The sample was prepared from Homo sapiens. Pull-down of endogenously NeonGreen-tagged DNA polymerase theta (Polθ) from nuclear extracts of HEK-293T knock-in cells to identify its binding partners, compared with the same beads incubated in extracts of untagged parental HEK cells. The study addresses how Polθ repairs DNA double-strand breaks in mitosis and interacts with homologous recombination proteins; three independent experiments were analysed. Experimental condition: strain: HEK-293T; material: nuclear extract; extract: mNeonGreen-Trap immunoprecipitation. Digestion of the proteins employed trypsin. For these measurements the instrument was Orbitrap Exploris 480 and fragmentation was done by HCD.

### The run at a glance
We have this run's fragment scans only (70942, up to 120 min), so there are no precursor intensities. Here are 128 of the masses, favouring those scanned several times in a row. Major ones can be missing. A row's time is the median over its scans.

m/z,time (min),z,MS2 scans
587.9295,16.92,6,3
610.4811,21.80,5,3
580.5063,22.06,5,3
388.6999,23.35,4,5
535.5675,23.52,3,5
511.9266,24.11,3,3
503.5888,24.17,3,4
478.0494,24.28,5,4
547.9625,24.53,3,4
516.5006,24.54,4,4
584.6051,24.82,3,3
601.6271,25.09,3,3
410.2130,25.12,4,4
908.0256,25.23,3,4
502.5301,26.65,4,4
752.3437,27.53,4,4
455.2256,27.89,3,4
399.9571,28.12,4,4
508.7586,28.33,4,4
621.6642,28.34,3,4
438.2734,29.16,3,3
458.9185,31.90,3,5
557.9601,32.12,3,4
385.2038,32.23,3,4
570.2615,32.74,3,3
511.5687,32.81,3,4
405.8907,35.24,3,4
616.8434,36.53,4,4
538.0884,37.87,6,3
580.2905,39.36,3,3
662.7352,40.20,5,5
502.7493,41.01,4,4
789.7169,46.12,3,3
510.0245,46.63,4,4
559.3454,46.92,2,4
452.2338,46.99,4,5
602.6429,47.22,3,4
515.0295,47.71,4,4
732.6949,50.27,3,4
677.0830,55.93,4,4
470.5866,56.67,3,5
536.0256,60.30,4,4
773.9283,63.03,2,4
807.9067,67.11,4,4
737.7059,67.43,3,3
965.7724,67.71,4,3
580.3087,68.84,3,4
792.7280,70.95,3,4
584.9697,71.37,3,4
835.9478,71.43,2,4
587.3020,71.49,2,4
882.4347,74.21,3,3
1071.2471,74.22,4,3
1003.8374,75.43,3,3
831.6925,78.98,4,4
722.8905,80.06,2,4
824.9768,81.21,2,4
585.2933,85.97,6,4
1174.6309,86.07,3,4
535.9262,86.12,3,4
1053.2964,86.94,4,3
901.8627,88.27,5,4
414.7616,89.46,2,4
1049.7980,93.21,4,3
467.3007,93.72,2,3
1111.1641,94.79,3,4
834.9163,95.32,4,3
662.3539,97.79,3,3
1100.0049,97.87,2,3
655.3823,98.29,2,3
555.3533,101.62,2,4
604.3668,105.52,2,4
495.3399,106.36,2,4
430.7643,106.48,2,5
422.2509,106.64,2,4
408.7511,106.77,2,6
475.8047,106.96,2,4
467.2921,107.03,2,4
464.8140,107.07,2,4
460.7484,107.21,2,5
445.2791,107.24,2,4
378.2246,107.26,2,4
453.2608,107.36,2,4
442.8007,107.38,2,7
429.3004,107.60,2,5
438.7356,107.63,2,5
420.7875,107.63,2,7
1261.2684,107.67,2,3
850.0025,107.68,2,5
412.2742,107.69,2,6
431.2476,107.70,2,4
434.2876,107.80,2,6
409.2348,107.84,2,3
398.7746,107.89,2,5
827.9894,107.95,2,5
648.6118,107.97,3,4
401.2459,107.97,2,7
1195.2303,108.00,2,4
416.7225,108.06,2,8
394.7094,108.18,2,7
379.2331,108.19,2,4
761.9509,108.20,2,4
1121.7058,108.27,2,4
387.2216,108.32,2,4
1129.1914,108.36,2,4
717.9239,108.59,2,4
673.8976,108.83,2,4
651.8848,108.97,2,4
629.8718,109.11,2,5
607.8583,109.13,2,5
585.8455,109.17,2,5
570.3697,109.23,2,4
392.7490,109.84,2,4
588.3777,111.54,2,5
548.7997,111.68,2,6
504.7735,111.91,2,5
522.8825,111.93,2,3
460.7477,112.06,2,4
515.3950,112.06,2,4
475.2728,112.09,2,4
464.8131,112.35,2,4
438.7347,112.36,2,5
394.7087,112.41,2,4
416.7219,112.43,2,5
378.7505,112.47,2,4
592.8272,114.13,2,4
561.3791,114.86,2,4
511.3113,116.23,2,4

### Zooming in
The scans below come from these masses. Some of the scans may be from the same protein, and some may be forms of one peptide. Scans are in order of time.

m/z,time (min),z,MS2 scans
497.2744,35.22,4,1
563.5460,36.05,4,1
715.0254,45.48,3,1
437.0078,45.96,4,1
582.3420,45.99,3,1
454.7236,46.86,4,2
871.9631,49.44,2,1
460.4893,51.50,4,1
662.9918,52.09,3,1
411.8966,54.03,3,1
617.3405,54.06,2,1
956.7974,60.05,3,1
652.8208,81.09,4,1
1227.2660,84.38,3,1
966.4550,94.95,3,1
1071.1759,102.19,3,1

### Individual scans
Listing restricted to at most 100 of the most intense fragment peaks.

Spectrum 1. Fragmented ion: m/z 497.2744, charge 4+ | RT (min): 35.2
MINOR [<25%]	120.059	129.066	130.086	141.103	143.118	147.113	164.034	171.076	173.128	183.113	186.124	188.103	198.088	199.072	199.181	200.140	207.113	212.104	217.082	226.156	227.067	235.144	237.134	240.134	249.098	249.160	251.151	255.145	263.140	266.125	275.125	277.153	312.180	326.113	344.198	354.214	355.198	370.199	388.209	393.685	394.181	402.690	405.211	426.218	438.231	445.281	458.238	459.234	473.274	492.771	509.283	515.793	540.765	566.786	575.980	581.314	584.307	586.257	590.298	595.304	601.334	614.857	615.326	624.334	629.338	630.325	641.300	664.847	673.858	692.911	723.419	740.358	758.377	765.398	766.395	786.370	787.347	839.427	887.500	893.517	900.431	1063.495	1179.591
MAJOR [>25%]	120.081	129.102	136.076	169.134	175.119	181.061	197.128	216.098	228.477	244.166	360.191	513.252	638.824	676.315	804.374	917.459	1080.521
Peak identities: y1 at 147.113 | y2 at 244.166 | y4 at 509.283 | y4^2 at 255.145 | y6 at 723.419 | y8 at 893.517 | y9^2 at 515.793 | y9^3 at 344.198 | y11^2 at 614.857 | y13^2 at 692.911 | y1-H2O at 129.102 | y1-NH3 at 130.086 | y2-H2O at 226.156 | y3-H2O at 354.214 | y3-NH3 at 355.198 | b2-H2O at 227.067 | b7-H2O at 740.358 | b8-H2O at 839.427 | b11-H2O^2 at 566.786 | b13-H2O^2 at 673.858 | a2 at 217.082 | parent-H2O^4 at 492.771
Sequence: EDTQKGVVVHGLTLHQPK (90%)
Likely also present: SQPVYIQYSNHR, 3+, precursor 497.92. Ions: y1 at 175.119 | b2 at 216.098 | y2 at 312.180 | y3 at 426.218 | y4 at 513.252 | y5 at 676.315 | y6 at 804.374 | y7 at 917.459 | y8 at 1080.521 | y9 at 1179.591

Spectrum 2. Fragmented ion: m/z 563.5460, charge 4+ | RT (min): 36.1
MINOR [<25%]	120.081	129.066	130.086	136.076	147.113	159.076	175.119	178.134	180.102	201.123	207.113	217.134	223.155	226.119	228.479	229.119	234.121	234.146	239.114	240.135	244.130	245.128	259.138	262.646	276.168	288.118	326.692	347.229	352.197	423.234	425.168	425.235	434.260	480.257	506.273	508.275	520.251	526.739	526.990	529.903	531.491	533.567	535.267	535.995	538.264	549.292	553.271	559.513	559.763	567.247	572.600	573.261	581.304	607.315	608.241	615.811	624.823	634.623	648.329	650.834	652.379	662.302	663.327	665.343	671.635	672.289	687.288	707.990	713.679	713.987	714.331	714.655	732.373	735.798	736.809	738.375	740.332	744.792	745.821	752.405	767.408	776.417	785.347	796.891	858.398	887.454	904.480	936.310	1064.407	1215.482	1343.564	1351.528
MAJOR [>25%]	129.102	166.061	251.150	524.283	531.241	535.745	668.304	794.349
Peak identities: y1 at 147.113 | y2 at 234.146 | y3 at 347.229 | y4 at 434.260 | y5 at 549.292 | y6 at 663.327 | y7 at 776.417 | y8 at 904.480 | b7 at 752.405 | b8^2 at 425.235 | b11^2 at 581.304 | b12^2 at 624.823 | b14^2 at 738.375 | y1-H2O at 129.102 | y1-NH3 at 130.086 | y8-NH3 at 887.454 | b5-NH3 at 520.251 | b10-H2O^2 at 508.275 | b12-H2O^2 at 615.811 | b13-H2O^2 at 665.343
Sequence: GQHTLKSPPSQSVQLNDSLSK (90%)

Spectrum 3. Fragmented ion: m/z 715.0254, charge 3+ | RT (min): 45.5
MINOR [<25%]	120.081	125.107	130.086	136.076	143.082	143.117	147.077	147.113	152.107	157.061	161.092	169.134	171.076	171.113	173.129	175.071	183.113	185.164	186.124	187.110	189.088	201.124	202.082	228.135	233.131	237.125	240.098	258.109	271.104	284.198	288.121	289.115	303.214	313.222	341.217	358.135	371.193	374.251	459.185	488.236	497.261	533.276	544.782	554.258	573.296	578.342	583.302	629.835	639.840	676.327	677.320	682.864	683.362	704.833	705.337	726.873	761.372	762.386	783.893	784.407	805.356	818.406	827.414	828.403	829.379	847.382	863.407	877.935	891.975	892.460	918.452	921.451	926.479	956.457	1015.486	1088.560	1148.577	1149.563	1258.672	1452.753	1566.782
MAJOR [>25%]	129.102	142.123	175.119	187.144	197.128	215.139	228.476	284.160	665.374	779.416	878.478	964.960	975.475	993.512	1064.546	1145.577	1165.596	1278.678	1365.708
Peak identities: y1 at 175.119 | y2 at 303.214 | y3 at 374.251 | y5 at 578.342 | y6 at 665.374 | y7 at 779.416 | y8 at 878.478 | y9 at 993.512 | y9^2 at 497.261 | y10 at 1064.546 | y11 at 1165.596 | y11^2 at 583.302 | y12 at 1278.678 | y12^2 at 639.840 | y13 at 1365.708 | y13^2 at 683.362 | y14 at 1452.753 | y14^2 at 726.873 | y15 at 1566.782 | y15^2 at 783.893 | y16^2 at 827.414 | y17^2 at 877.935 | y18^2 at 921.451 | y19^2 at 964.960 | y20^2 at 1015.486 | b2 at 215.139 | y7-NH3 at 762.386 | y11-NH3 at 1148.577 | y16-H2O^2 at 818.406 | y19-NH3^2 at 956.457 | b2-H2O at 197.128 | b3-H2O at 284.160 | b4-H2O at 371.193 | b9-H2O at 847.382 | a2 at 187.144 | int SS-CO at 147.077 | int SS-H2O at 157.061 | int TS-CO at 161.092 | int TS-H2O at 171.076 | int SL-CO at 173.129 | int SS at 175.071 | int SL-H2O at 183.113 | int TS at 189.088 | int SL at 201.124 | int SN at 202.082 | int SNS-H2O at 271.104 | int TAD at 288.121 | int SNS at 289.115 | Imm-F at 120.081
Sequence: LTSSTSNSSLTADVNSGFAKR (99%)
Likely also present: AVIGIGIEEEDRK, 2+, precursor 714.89. Ions: y1 at 147.113 | b2 at 171.113 | b3 at 284.198 | b4 at 341.217 | y5 at 676.327 | y7 at 918.452 | y8 at 975.475 | y9 at 1088.560 | y10 at 1145.577

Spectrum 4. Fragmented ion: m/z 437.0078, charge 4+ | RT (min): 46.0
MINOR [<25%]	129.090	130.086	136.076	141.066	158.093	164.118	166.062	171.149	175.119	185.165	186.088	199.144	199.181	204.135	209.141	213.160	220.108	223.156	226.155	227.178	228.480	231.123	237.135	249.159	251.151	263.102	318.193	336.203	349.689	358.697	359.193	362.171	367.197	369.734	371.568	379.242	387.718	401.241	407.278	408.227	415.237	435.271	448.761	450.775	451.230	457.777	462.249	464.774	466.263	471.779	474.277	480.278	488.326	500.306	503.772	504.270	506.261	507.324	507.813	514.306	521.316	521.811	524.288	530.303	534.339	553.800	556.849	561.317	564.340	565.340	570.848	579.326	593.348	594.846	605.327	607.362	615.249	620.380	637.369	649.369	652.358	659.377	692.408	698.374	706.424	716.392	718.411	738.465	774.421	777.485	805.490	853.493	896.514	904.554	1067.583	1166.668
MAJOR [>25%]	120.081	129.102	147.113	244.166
Peak identities: y1 at 147.113 | y2 at 244.166 | y3 at 359.193 | y4 at 506.261 | y5 at 605.327 | y6 at 718.411 | b2 at 199.144 | b3 at 336.203 | b4 at 435.271 | b5 at 534.339 | b6 at 649.369 | b9^2 at 514.306 | b10^2 at 570.848 | b11^2 at 620.380 | y1-H2O at 129.102 | y1-NH3 at 130.086 | y2-H2O at 226.155 | b3-H2O at 318.193 | b8-H2O at 896.514 | b8-H2O^2 at 448.761 | a2 at 171.149 | a4 at 407.278 | int LV-CO at 185.165 | int IL-CO at 199.181 | int VH-CO at 209.141 | int LV at 213.160 | int HI-CO at 223.156 | int IL at 227.178 | int VH at 237.135 | int HI at 251.151 | int FD at 263.102 | int VFD at 362.171 | int KHI at 379.242 | int HVVD at 451.230 | Imm-F at 120.081
Sequence: VVHVVDKHILVFDPK (99%)

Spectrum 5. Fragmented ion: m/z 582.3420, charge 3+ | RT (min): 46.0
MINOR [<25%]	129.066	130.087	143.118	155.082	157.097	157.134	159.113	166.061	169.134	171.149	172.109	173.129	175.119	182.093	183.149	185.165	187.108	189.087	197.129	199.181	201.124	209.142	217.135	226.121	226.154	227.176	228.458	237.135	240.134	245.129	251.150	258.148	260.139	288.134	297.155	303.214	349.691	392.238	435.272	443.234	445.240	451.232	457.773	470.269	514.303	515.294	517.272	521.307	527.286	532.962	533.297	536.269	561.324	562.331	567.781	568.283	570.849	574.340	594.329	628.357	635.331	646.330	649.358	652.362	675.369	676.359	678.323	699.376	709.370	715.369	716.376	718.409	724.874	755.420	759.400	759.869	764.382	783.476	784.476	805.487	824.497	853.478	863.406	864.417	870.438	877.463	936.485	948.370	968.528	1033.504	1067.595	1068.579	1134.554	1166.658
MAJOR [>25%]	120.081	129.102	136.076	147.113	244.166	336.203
The same neutral mass as scan 4, in a different charge state and at about the same time. The peaks in common include scan 4's b3, b4, b6, b9^2, b10^2, y1, y2 and y6.
Peak identities: y1 at 147.113 | y2 at 244.166 | y6 at 718.409 | b3 at 336.203 | b4 at 435.272 | b6 at 649.358 | b9^2 at 514.303 | b10^2 at 570.849 | y1-H2O at 129.102 | y1-NH3 at 130.087 | y2-H2O at 226.154 | b10-NH3^2 at 562.331 | a2 at 171.149 | int HVVD at 451.232 | Imm-F at 120.081
Sequence: VVHVVDKHILVFDPK (99%)

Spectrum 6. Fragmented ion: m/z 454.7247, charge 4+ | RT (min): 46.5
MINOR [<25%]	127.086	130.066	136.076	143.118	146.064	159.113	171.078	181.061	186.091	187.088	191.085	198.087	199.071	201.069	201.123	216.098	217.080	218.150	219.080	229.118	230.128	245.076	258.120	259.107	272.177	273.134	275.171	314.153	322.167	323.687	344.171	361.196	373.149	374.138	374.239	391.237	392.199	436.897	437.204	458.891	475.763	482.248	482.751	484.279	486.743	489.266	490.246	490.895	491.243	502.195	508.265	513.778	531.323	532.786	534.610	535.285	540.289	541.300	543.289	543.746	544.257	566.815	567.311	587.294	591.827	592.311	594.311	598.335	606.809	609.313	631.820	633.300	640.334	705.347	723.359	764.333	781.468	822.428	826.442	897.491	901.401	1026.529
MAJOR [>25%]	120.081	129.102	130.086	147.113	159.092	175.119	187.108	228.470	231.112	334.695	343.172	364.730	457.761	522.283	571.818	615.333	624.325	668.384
Peak identities: y1 at 147.113 | y4 at 531.323 | y5 at 668.384 | y5^2 at 334.695 | y6 at 781.468 | y6^2 at 391.237 | y7^2 at 484.279 | y8^2 at 541.300 | y8^3 at 361.196 | y9^2 at 591.827 | y1-H2O at 129.102 | y1-NH3 at 130.086 | y2-NH3^2 at 130.066 | y7-NH3^2 at 475.763 | y8-NH3^2 at 532.786 | y10-NH3^2 at 640.334 | b2-H2O at 258.120 | b2-NH3 at 259.107 | b3-H2O at 373.149 | b3-NH3 at 374.138 | b4-H2O at 502.195 | Imm-F at 120.081 | Imm-W at 159.092
Sequence: QFDENTNWLHRVEK (99%)
Likely also present: RADFHVGAHVNTFWR, 4+, precursor 453.98. Ions: y1 at 175.119 | b3 at 343.172 | y3 at 508.265 | y4 at 609.313 | y5 at 723.359 | y6 at 822.428

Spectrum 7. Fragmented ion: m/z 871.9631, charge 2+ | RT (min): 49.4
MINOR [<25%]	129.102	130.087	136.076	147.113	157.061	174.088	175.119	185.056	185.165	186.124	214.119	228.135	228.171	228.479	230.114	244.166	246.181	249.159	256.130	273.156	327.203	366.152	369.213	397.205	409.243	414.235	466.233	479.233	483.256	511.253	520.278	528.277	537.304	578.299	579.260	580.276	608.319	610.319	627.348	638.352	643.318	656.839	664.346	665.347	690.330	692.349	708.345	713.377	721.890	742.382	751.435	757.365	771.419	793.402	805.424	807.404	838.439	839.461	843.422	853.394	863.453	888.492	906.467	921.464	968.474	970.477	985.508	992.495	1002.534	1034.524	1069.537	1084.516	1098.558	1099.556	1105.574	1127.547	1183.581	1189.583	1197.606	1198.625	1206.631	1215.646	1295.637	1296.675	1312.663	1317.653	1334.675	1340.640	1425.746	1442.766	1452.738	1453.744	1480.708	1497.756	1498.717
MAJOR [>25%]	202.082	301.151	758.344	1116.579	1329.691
Peak identities: y1 at 147.113 | y2 at 246.181 | y3 at 409.243 | y4 at 537.304 | y5 at 638.352 | y6 at 751.435 | y7 at 888.492 | y8 at 1002.534 | y9 at 1116.579 | y10 at 1215.646 | y10^2 at 608.319 | y11 at 1329.691 | y11^2 at 665.347 | y12 at 1442.766 | y12^2 at 721.890 | y13^2 at 771.419 | b2 at 202.082 | b3 at 301.151 | b4 at 414.235 | b5 at 528.277 | b6 at 627.348 | b9 at 992.495 | b10 at 1105.574 | b11 at 1206.631 | b12 at 1334.675 | b13 at 1497.756 | y1-H2O at 129.102 | y1-NH3 at 130.087 | y2-H2O at 228.171 | y4-NH3 at 520.278 | y8-NH3 at 985.508 | y9-H2O at 1098.558 | y9-NH3 at 1099.556 | y10-NH3 at 1198.625 | y11-NH3 at 1312.663 | y11-NH3^2 at 656.839 | y12-NH3 at 1425.746 | y12-NH3^2 at 713.377 | b2-NH3 at 185.056 | b4-NH3 at 397.205 | b5-NH3 at 511.253 | b6-NH3 at 610.319 | b11-NH3 at 1189.583 | b12-NH3 at 1317.653 | b13-NH3 at 1480.708 | a2 at 174.088 | a3 at 273.156 | parent-NH3^2 at 863.453 | int NV-CO at 186.124 | int NV at 214.119 | int LN at 228.135 | int TQ at 230.114 | int NVL at 327.203 | int NNH at 366.152 | int NNHI at 479.233 | Imm-Y at 136.076
Sequence: SNVLNVNNHITQYVK (99%)

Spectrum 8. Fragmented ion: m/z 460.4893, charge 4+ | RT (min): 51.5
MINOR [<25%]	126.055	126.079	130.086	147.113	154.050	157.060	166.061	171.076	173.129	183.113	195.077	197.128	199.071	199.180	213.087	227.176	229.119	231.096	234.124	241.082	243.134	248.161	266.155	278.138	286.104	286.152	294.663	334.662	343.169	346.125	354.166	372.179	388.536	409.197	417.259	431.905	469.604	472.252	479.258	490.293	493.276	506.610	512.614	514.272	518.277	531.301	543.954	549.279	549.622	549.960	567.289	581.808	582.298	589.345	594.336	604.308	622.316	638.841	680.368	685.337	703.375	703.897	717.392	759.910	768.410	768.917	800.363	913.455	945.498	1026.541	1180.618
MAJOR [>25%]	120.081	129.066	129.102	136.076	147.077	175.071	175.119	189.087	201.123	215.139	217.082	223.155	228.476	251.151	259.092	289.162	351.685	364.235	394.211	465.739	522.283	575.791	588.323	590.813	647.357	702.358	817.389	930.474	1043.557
Peak identities: y1 at 175.119 | y2 at 289.162 | y3 at 417.259 | y4 at 531.301 | y4^2 at 266.155 | y5 at 588.323 | y5^2 at 294.663 | y6 at 702.358 | y6^2 at 351.685 | y7 at 817.389 | y7^2 at 409.197 | y8 at 930.474 | y8^2 at 465.739 | y9 at 1043.557 | y9^2 at 522.283 | y10 at 1180.618 | y10^2 at 590.813 | y10^3 at 394.211 | y11^2 at 647.357 | y11^3 at 431.905 | y12^2 at 703.897 | y12^3 at 469.604 | y13^2 at 768.410 | y13^3 at 512.614 | b2 at 175.071 | y4-NH3 at 514.272 | y5-NH3^2 at 286.152 | y6-NH3 at 685.337 | y6-NH3^2 at 343.169 | y7-NH3 at 800.363 | y8-NH3 at 913.455 | y9-NH3 at 1026.541 | y10-H2O^2 at 581.808 | y10-NH3^2 at 582.298 | y11-NH3^2 at 638.841 | y13-NH3^2 at 759.910 | b2-H2O at 157.060 | b3-H2O at 286.104 | a2 at 147.077 | int SE-CO at 189.087 | int SE-H2O at 199.071 | int IL-CO at 199.180 | int LD-CO at 201.123 | int EI-CO at 215.139 | int SE at 217.082 | int LH-CO at 223.155 | int IL at 227.176 | int LD at 229.119 | int EE-CO at 231.096 | int EE-H2O at 241.082 | int EI at 243.134 | int LH at 251.151 | int EE at 259.092 | int SEE at 346.125 | int EEI-H2O at 354.166 | int ILH at 364.235 | int EEI at 372.179 | int HLLD at 479.258 | int EILH at 493.276 | y13^2 iso1 at 768.917
Sequence: SSEEILHLLDNGNKNR (99%)

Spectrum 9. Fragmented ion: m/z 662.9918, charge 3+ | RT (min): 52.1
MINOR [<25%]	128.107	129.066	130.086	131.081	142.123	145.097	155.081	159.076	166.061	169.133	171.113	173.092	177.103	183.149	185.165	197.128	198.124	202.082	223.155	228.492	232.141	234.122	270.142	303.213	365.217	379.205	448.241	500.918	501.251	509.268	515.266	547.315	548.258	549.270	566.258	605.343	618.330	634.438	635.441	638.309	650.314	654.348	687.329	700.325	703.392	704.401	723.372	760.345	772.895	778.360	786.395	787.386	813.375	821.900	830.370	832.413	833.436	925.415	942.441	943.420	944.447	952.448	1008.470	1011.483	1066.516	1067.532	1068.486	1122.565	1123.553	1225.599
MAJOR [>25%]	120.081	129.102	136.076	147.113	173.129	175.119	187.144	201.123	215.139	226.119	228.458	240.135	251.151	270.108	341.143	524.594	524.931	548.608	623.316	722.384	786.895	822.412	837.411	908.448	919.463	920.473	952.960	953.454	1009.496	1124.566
Against scan 3, this peptide measures about 156.10 Da lighter. Shared peaks include scan 3's b2. Moved by the same mass: that scan's y2 to 147.113 (y1 here), y6 to 509.268 (y5 here), y7 to 623.316 (y6 here), y8 to 722.384 (y7 here), y9 to 837.411 (y8 here).
Peak identities: y1 at 147.113 | y3 at 365.217 | y5 at 509.268 | y6 at 623.316 | y7 at 722.384 | y8 at 837.411 | y9 at 908.448 | y10 at 1009.496 | b2 at 215.139 | b8 at 778.360 | y1-H2O at 129.102 | y1-NH3 at 130.086 | y2-NH3 at 201.123 | b2-H2O at 197.128 | b8-H2O at 760.345 | a2 at 187.144 | Imm-F at 120.081
Sequence: LTSSTSNSSLTADVNSGFAK (99%)

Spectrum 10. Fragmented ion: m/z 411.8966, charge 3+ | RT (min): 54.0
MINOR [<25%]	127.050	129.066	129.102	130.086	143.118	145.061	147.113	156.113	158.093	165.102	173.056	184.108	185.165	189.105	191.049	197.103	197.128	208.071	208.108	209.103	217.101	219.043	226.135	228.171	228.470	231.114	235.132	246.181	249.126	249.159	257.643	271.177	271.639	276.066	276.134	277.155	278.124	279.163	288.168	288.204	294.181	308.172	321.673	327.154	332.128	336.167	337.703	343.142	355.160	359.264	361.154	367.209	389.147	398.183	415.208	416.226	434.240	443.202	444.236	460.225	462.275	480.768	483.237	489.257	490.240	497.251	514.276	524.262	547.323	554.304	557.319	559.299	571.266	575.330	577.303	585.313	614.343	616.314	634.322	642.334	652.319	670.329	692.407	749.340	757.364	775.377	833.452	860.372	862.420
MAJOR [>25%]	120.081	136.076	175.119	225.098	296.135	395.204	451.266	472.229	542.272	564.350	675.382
Peak identities: y1 at 175.119 | y2 at 288.204 | y3 at 451.266 | y3^2 at 226.135 | y4 at 564.350 | y5 at 692.407 | b2 at 225.098 | b3 at 296.135 | b4 at 395.204 | b5 at 542.272 | b5^2 at 271.639 | b6 at 670.329 | y1-NH3 at 158.093 | y2-NH3 at 271.177 | y3-NH3 at 434.240 | y4-NH3 at 547.323 | y5-NH3 at 675.382 | b3-H2O at 278.124 | b5-H2O at 524.262 | b6-H2O at 652.319 | b6-NH3^2 at 327.154 | a2 at 197.103 | a4 at 367.209 | a5 at 514.276 | a6 at 642.334 | int HA at 209.103 | int IY-CO at 249.159 | int FQ at 276.134 | int IY at 277.155 | int HAV at 308.172 | Imm-F at 120.081 | Imm-Y at 136.076
Sequence: SHAVFQIYLR (99%)
Likely also present: EFRGLGDCLVK, 3+, precursor 412.88. Ions: y1 at 147.113 | y2 at 246.181 | y3 at 359.264 | y4 at 462.275 | b4 at 490.240 | y5 at 577.303 | y6 at 634.322 | b7 at 775.377

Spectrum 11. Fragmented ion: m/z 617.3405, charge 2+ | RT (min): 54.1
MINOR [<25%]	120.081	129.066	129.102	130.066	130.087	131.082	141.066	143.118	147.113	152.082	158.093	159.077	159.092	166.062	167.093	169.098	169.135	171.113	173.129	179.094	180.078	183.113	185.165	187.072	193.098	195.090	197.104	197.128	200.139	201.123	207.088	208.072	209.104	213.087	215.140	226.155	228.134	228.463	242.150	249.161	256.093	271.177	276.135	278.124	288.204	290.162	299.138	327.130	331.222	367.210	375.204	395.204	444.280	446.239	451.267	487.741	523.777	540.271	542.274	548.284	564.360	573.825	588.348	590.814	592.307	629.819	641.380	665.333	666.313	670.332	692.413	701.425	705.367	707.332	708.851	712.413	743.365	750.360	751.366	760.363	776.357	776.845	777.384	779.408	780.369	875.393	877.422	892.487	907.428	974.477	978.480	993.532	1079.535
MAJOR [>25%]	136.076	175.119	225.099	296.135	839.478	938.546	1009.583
Same neutral mass as scan 10, at another charge and at about the same time. Recurring here: that scan's b3, b4, b5, b6, y1, y2, y3 and y5.
Peak identities: y1 at 175.119 | y2 at 288.204 | y3 at 451.267 | y5 at 692.413 | y6 at 839.478 | y7 at 938.546 | y8 at 1009.583 | y9^2 at 573.825 | b2 at 225.099 | b3 at 296.135 | b4 at 395.204 | b5 at 542.274 | b6 at 670.332 | y1-NH3 at 158.093 | y2-NH3 at 271.177 | b2-H2O at 207.088 | b3-H2O at 278.124 | a2 at 197.104 | a4 at 367.210 | int AV-CO at 143.118 | int AV at 171.113 | int HA at 209.104 | int QI at 242.150 | int FQ at 276.135 | int VFQ at 375.204 | int AVFQ at 446.239 | Imm-F at 120.081 | Imm-Y at 136.076
Sequence: SHAVFQIYLR (99%)

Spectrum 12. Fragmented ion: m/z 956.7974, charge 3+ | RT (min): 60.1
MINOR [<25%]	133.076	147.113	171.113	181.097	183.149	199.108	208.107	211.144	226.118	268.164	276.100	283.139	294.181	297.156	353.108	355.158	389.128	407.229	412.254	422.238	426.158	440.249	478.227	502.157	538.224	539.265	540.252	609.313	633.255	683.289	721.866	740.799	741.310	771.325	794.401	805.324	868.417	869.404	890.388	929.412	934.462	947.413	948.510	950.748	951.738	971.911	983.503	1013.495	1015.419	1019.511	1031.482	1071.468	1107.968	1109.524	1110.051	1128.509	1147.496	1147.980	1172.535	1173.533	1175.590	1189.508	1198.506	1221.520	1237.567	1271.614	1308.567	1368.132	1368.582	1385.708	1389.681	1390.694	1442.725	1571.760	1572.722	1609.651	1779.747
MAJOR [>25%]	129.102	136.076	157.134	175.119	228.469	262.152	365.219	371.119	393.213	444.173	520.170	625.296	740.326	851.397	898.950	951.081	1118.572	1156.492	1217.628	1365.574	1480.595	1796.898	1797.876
Peak identities: y1 at 147.113 | y3 at 407.229 | y8 at 948.510 | y11 at 1217.628 | y11^2 at 609.313 | y13 at 1385.708 | y14 at 1442.725 | y14^2 at 721.866 | y15 at 1571.760 | y18 at 1796.898 | y18^2 at 898.950 | y19^2 at 934.462 | y21^2 at 1013.495 | y23^2 at 1118.572 | b4 at 389.128 | b5 at 520.170 | b6 at 633.255 | y1-H2O at 129.102 | y12-NH3 at 1271.614 | y23-NH3^2 at 1110.051 | b4-H2O at 371.119 | b5-H2O at 502.157 | int APG at 226.118 | int PLG at 268.164 | int SGM at 276.100 | int APGA at 297.156 | int PGAE at 355.158 | int PLGTA at 440.249 | Imm-Y at 136.076
Sequence: EDSGMIPLGTAPGAEGPAPGDSQAVRPYK (90%)

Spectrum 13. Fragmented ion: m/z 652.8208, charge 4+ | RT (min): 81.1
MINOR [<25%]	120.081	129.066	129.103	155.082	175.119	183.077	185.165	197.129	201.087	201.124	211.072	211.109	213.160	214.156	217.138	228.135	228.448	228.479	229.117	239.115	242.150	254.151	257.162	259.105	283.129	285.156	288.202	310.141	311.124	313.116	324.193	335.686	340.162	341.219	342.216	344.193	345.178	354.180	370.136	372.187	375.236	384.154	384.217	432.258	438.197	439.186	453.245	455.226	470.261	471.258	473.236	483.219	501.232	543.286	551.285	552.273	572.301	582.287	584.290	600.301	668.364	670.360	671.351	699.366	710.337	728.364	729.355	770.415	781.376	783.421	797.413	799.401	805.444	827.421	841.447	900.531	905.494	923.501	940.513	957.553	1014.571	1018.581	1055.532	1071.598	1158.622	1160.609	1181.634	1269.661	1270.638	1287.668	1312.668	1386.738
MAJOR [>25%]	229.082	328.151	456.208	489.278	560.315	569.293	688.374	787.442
Peak identities: y4 at 560.315 | y7 at 905.494 | y7^2 at 453.245 | y8 at 1018.581 | y9 at 1181.634 | y10 at 1312.668 | y11^3 at 471.258 | y13^2 at 783.421 | b2 at 239.115 | b3 at 340.162 | b5 at 584.290 | b20^3 at 729.355 | y1-H2O at 129.103 | y4-NH3 at 543.286 | b7-H2O at 710.337 | b8-H2O at 781.376
Sequence: THTMLGSADEPGVMYLTMLHLYK (90%)

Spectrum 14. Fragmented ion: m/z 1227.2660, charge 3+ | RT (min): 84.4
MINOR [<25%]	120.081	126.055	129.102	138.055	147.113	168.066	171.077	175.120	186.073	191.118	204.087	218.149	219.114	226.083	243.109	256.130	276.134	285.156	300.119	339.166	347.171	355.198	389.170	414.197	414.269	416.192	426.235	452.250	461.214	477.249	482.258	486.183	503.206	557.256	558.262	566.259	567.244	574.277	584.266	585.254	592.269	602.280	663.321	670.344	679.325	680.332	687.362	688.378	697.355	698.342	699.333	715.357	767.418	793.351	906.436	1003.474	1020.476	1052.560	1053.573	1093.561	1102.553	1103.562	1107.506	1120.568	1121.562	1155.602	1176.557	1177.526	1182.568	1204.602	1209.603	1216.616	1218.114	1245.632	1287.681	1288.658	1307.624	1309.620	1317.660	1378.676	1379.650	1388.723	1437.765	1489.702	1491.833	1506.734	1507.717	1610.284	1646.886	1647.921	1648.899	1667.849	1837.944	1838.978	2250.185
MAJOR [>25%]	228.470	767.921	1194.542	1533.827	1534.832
Peak identities: y1 at 147.113 | y4 at 477.249 | y5 at 592.269 | y7 at 793.351 | y8 at 906.436 | y9 at 1020.476 | y10 at 1107.506 | y11 at 1194.542 | y12 at 1307.624 | y13 at 1378.676 | y14 at 1506.734 | b2 at 219.114 | b3 at 347.171 | b4 at 461.214 | b5 at 558.262 | y1-H2O at 129.102 | y11-NH3 at 1177.526 | y14-NH3 at 1489.702 | a2 at 191.118 | Imm-F at 120.081
Sequence: AFQNPSTVTLMKPSSFTTSFQAISSNINSDNCLK as its M+1 isotope (85%); alternatively anything else (15%)

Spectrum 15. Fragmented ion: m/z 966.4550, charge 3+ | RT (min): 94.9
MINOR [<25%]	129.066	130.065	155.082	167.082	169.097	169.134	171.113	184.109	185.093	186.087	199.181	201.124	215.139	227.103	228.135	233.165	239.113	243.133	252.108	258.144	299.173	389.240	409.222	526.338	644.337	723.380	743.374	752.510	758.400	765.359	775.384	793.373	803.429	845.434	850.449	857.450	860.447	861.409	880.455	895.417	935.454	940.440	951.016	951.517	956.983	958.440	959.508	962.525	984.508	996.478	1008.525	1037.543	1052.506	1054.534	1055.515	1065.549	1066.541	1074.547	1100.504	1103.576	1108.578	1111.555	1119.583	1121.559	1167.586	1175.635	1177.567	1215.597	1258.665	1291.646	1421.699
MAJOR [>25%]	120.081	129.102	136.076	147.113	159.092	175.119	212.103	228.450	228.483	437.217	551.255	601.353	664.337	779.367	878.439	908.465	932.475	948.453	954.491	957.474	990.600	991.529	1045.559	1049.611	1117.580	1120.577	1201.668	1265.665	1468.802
Peak identities: no assignments
Sequence: no confident match

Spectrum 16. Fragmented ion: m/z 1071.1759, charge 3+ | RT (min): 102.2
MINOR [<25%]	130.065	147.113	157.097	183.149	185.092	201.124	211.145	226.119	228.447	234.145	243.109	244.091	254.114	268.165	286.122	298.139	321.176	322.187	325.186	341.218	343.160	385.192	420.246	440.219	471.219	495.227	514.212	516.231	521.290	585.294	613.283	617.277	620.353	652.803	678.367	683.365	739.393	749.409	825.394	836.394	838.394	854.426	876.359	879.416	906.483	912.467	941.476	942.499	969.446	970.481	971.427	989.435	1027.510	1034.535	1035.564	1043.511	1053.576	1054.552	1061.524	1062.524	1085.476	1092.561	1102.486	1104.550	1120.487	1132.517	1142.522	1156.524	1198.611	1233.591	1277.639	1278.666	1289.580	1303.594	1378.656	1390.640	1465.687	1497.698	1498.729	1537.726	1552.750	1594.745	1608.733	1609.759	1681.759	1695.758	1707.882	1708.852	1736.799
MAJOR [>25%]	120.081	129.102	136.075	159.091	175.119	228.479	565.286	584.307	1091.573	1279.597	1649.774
Peak identities: y1 at 147.113 | y6 at 739.393 | y7 at 854.426 | y8 at 969.446 | y9 at 1132.517 | y10 at 1279.597 | y11 at 1378.656 | y12 at 1465.687 | y14 at 1649.774 | y14^2 at 825.394 | y15 at 1736.799 | b9 at 876.359 | b10 at 989.435 | b11 at 1120.487 | y1-H2O at 129.102 | b3-H2O at 298.139 | b10-H2O at 971.427 | Imm-F at 120.081 | Imm-Y at 136.075
Sequence: DSLGGNCQTIMIAAVSPSSVFYDDTYNTLK as its M+1 isotope (90%)

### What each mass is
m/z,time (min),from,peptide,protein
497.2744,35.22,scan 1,EDTQKGVVVHGLTLHQPK,KIF18A
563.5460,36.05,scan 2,GQHTLKSPPSQSVQLNDSLSK,KIF18A
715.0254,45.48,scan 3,LTSSTSNSSLTADVNSGFAKR,KIF18A
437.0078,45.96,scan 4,VVHVVDKHILVFDPK,KIF18A
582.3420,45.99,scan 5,VVHVVDKHILVFDPK,KIF18A
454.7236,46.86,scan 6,QFDENTNWLHRVEK,KIF18A
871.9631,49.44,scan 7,SNVLNVNNHITQYVK,KIF18A
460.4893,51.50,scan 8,SSEEILHLLDNGNKNR,KIF18A
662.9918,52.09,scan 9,LTSSTSNSSLTADVNSGFAK,KIF18A
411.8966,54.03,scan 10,SHAVFQIYLR,KIF18A
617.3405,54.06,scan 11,SHAVFQIYLR,KIF18A
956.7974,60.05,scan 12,EDSGMIPLGTAPGAEGPAPGDSQAVRPYK,a variant or close relative of ZNF444
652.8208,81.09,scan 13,THTMLGSADEPGVMYLTMLHLYK,KIF18A
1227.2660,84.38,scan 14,AFQNPSTVTLMKPSSFTTSFQAISSNINSDNCLK as its M+1 isotope,KIF18A
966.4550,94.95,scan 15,unassigned,-
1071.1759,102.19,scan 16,DSLGGNCQTIMIAAVSPSSVFYDDTYNTLK as its M+1 isotope,KIF18A

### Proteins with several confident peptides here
- Scans 1, 2, 3, 4, 5, 6, 7, 8, 9, 10, 11, 13, 14 and 16: 12 peptides of Kinesin-like protein KIF18A (KIF18A, Q8NI77). These scans cover residues 33-47, 120-142, 181-214, 228-237, 318-347, 361-375, 504-517, 678-698, 713-746 and 833-853 of its 898 residues.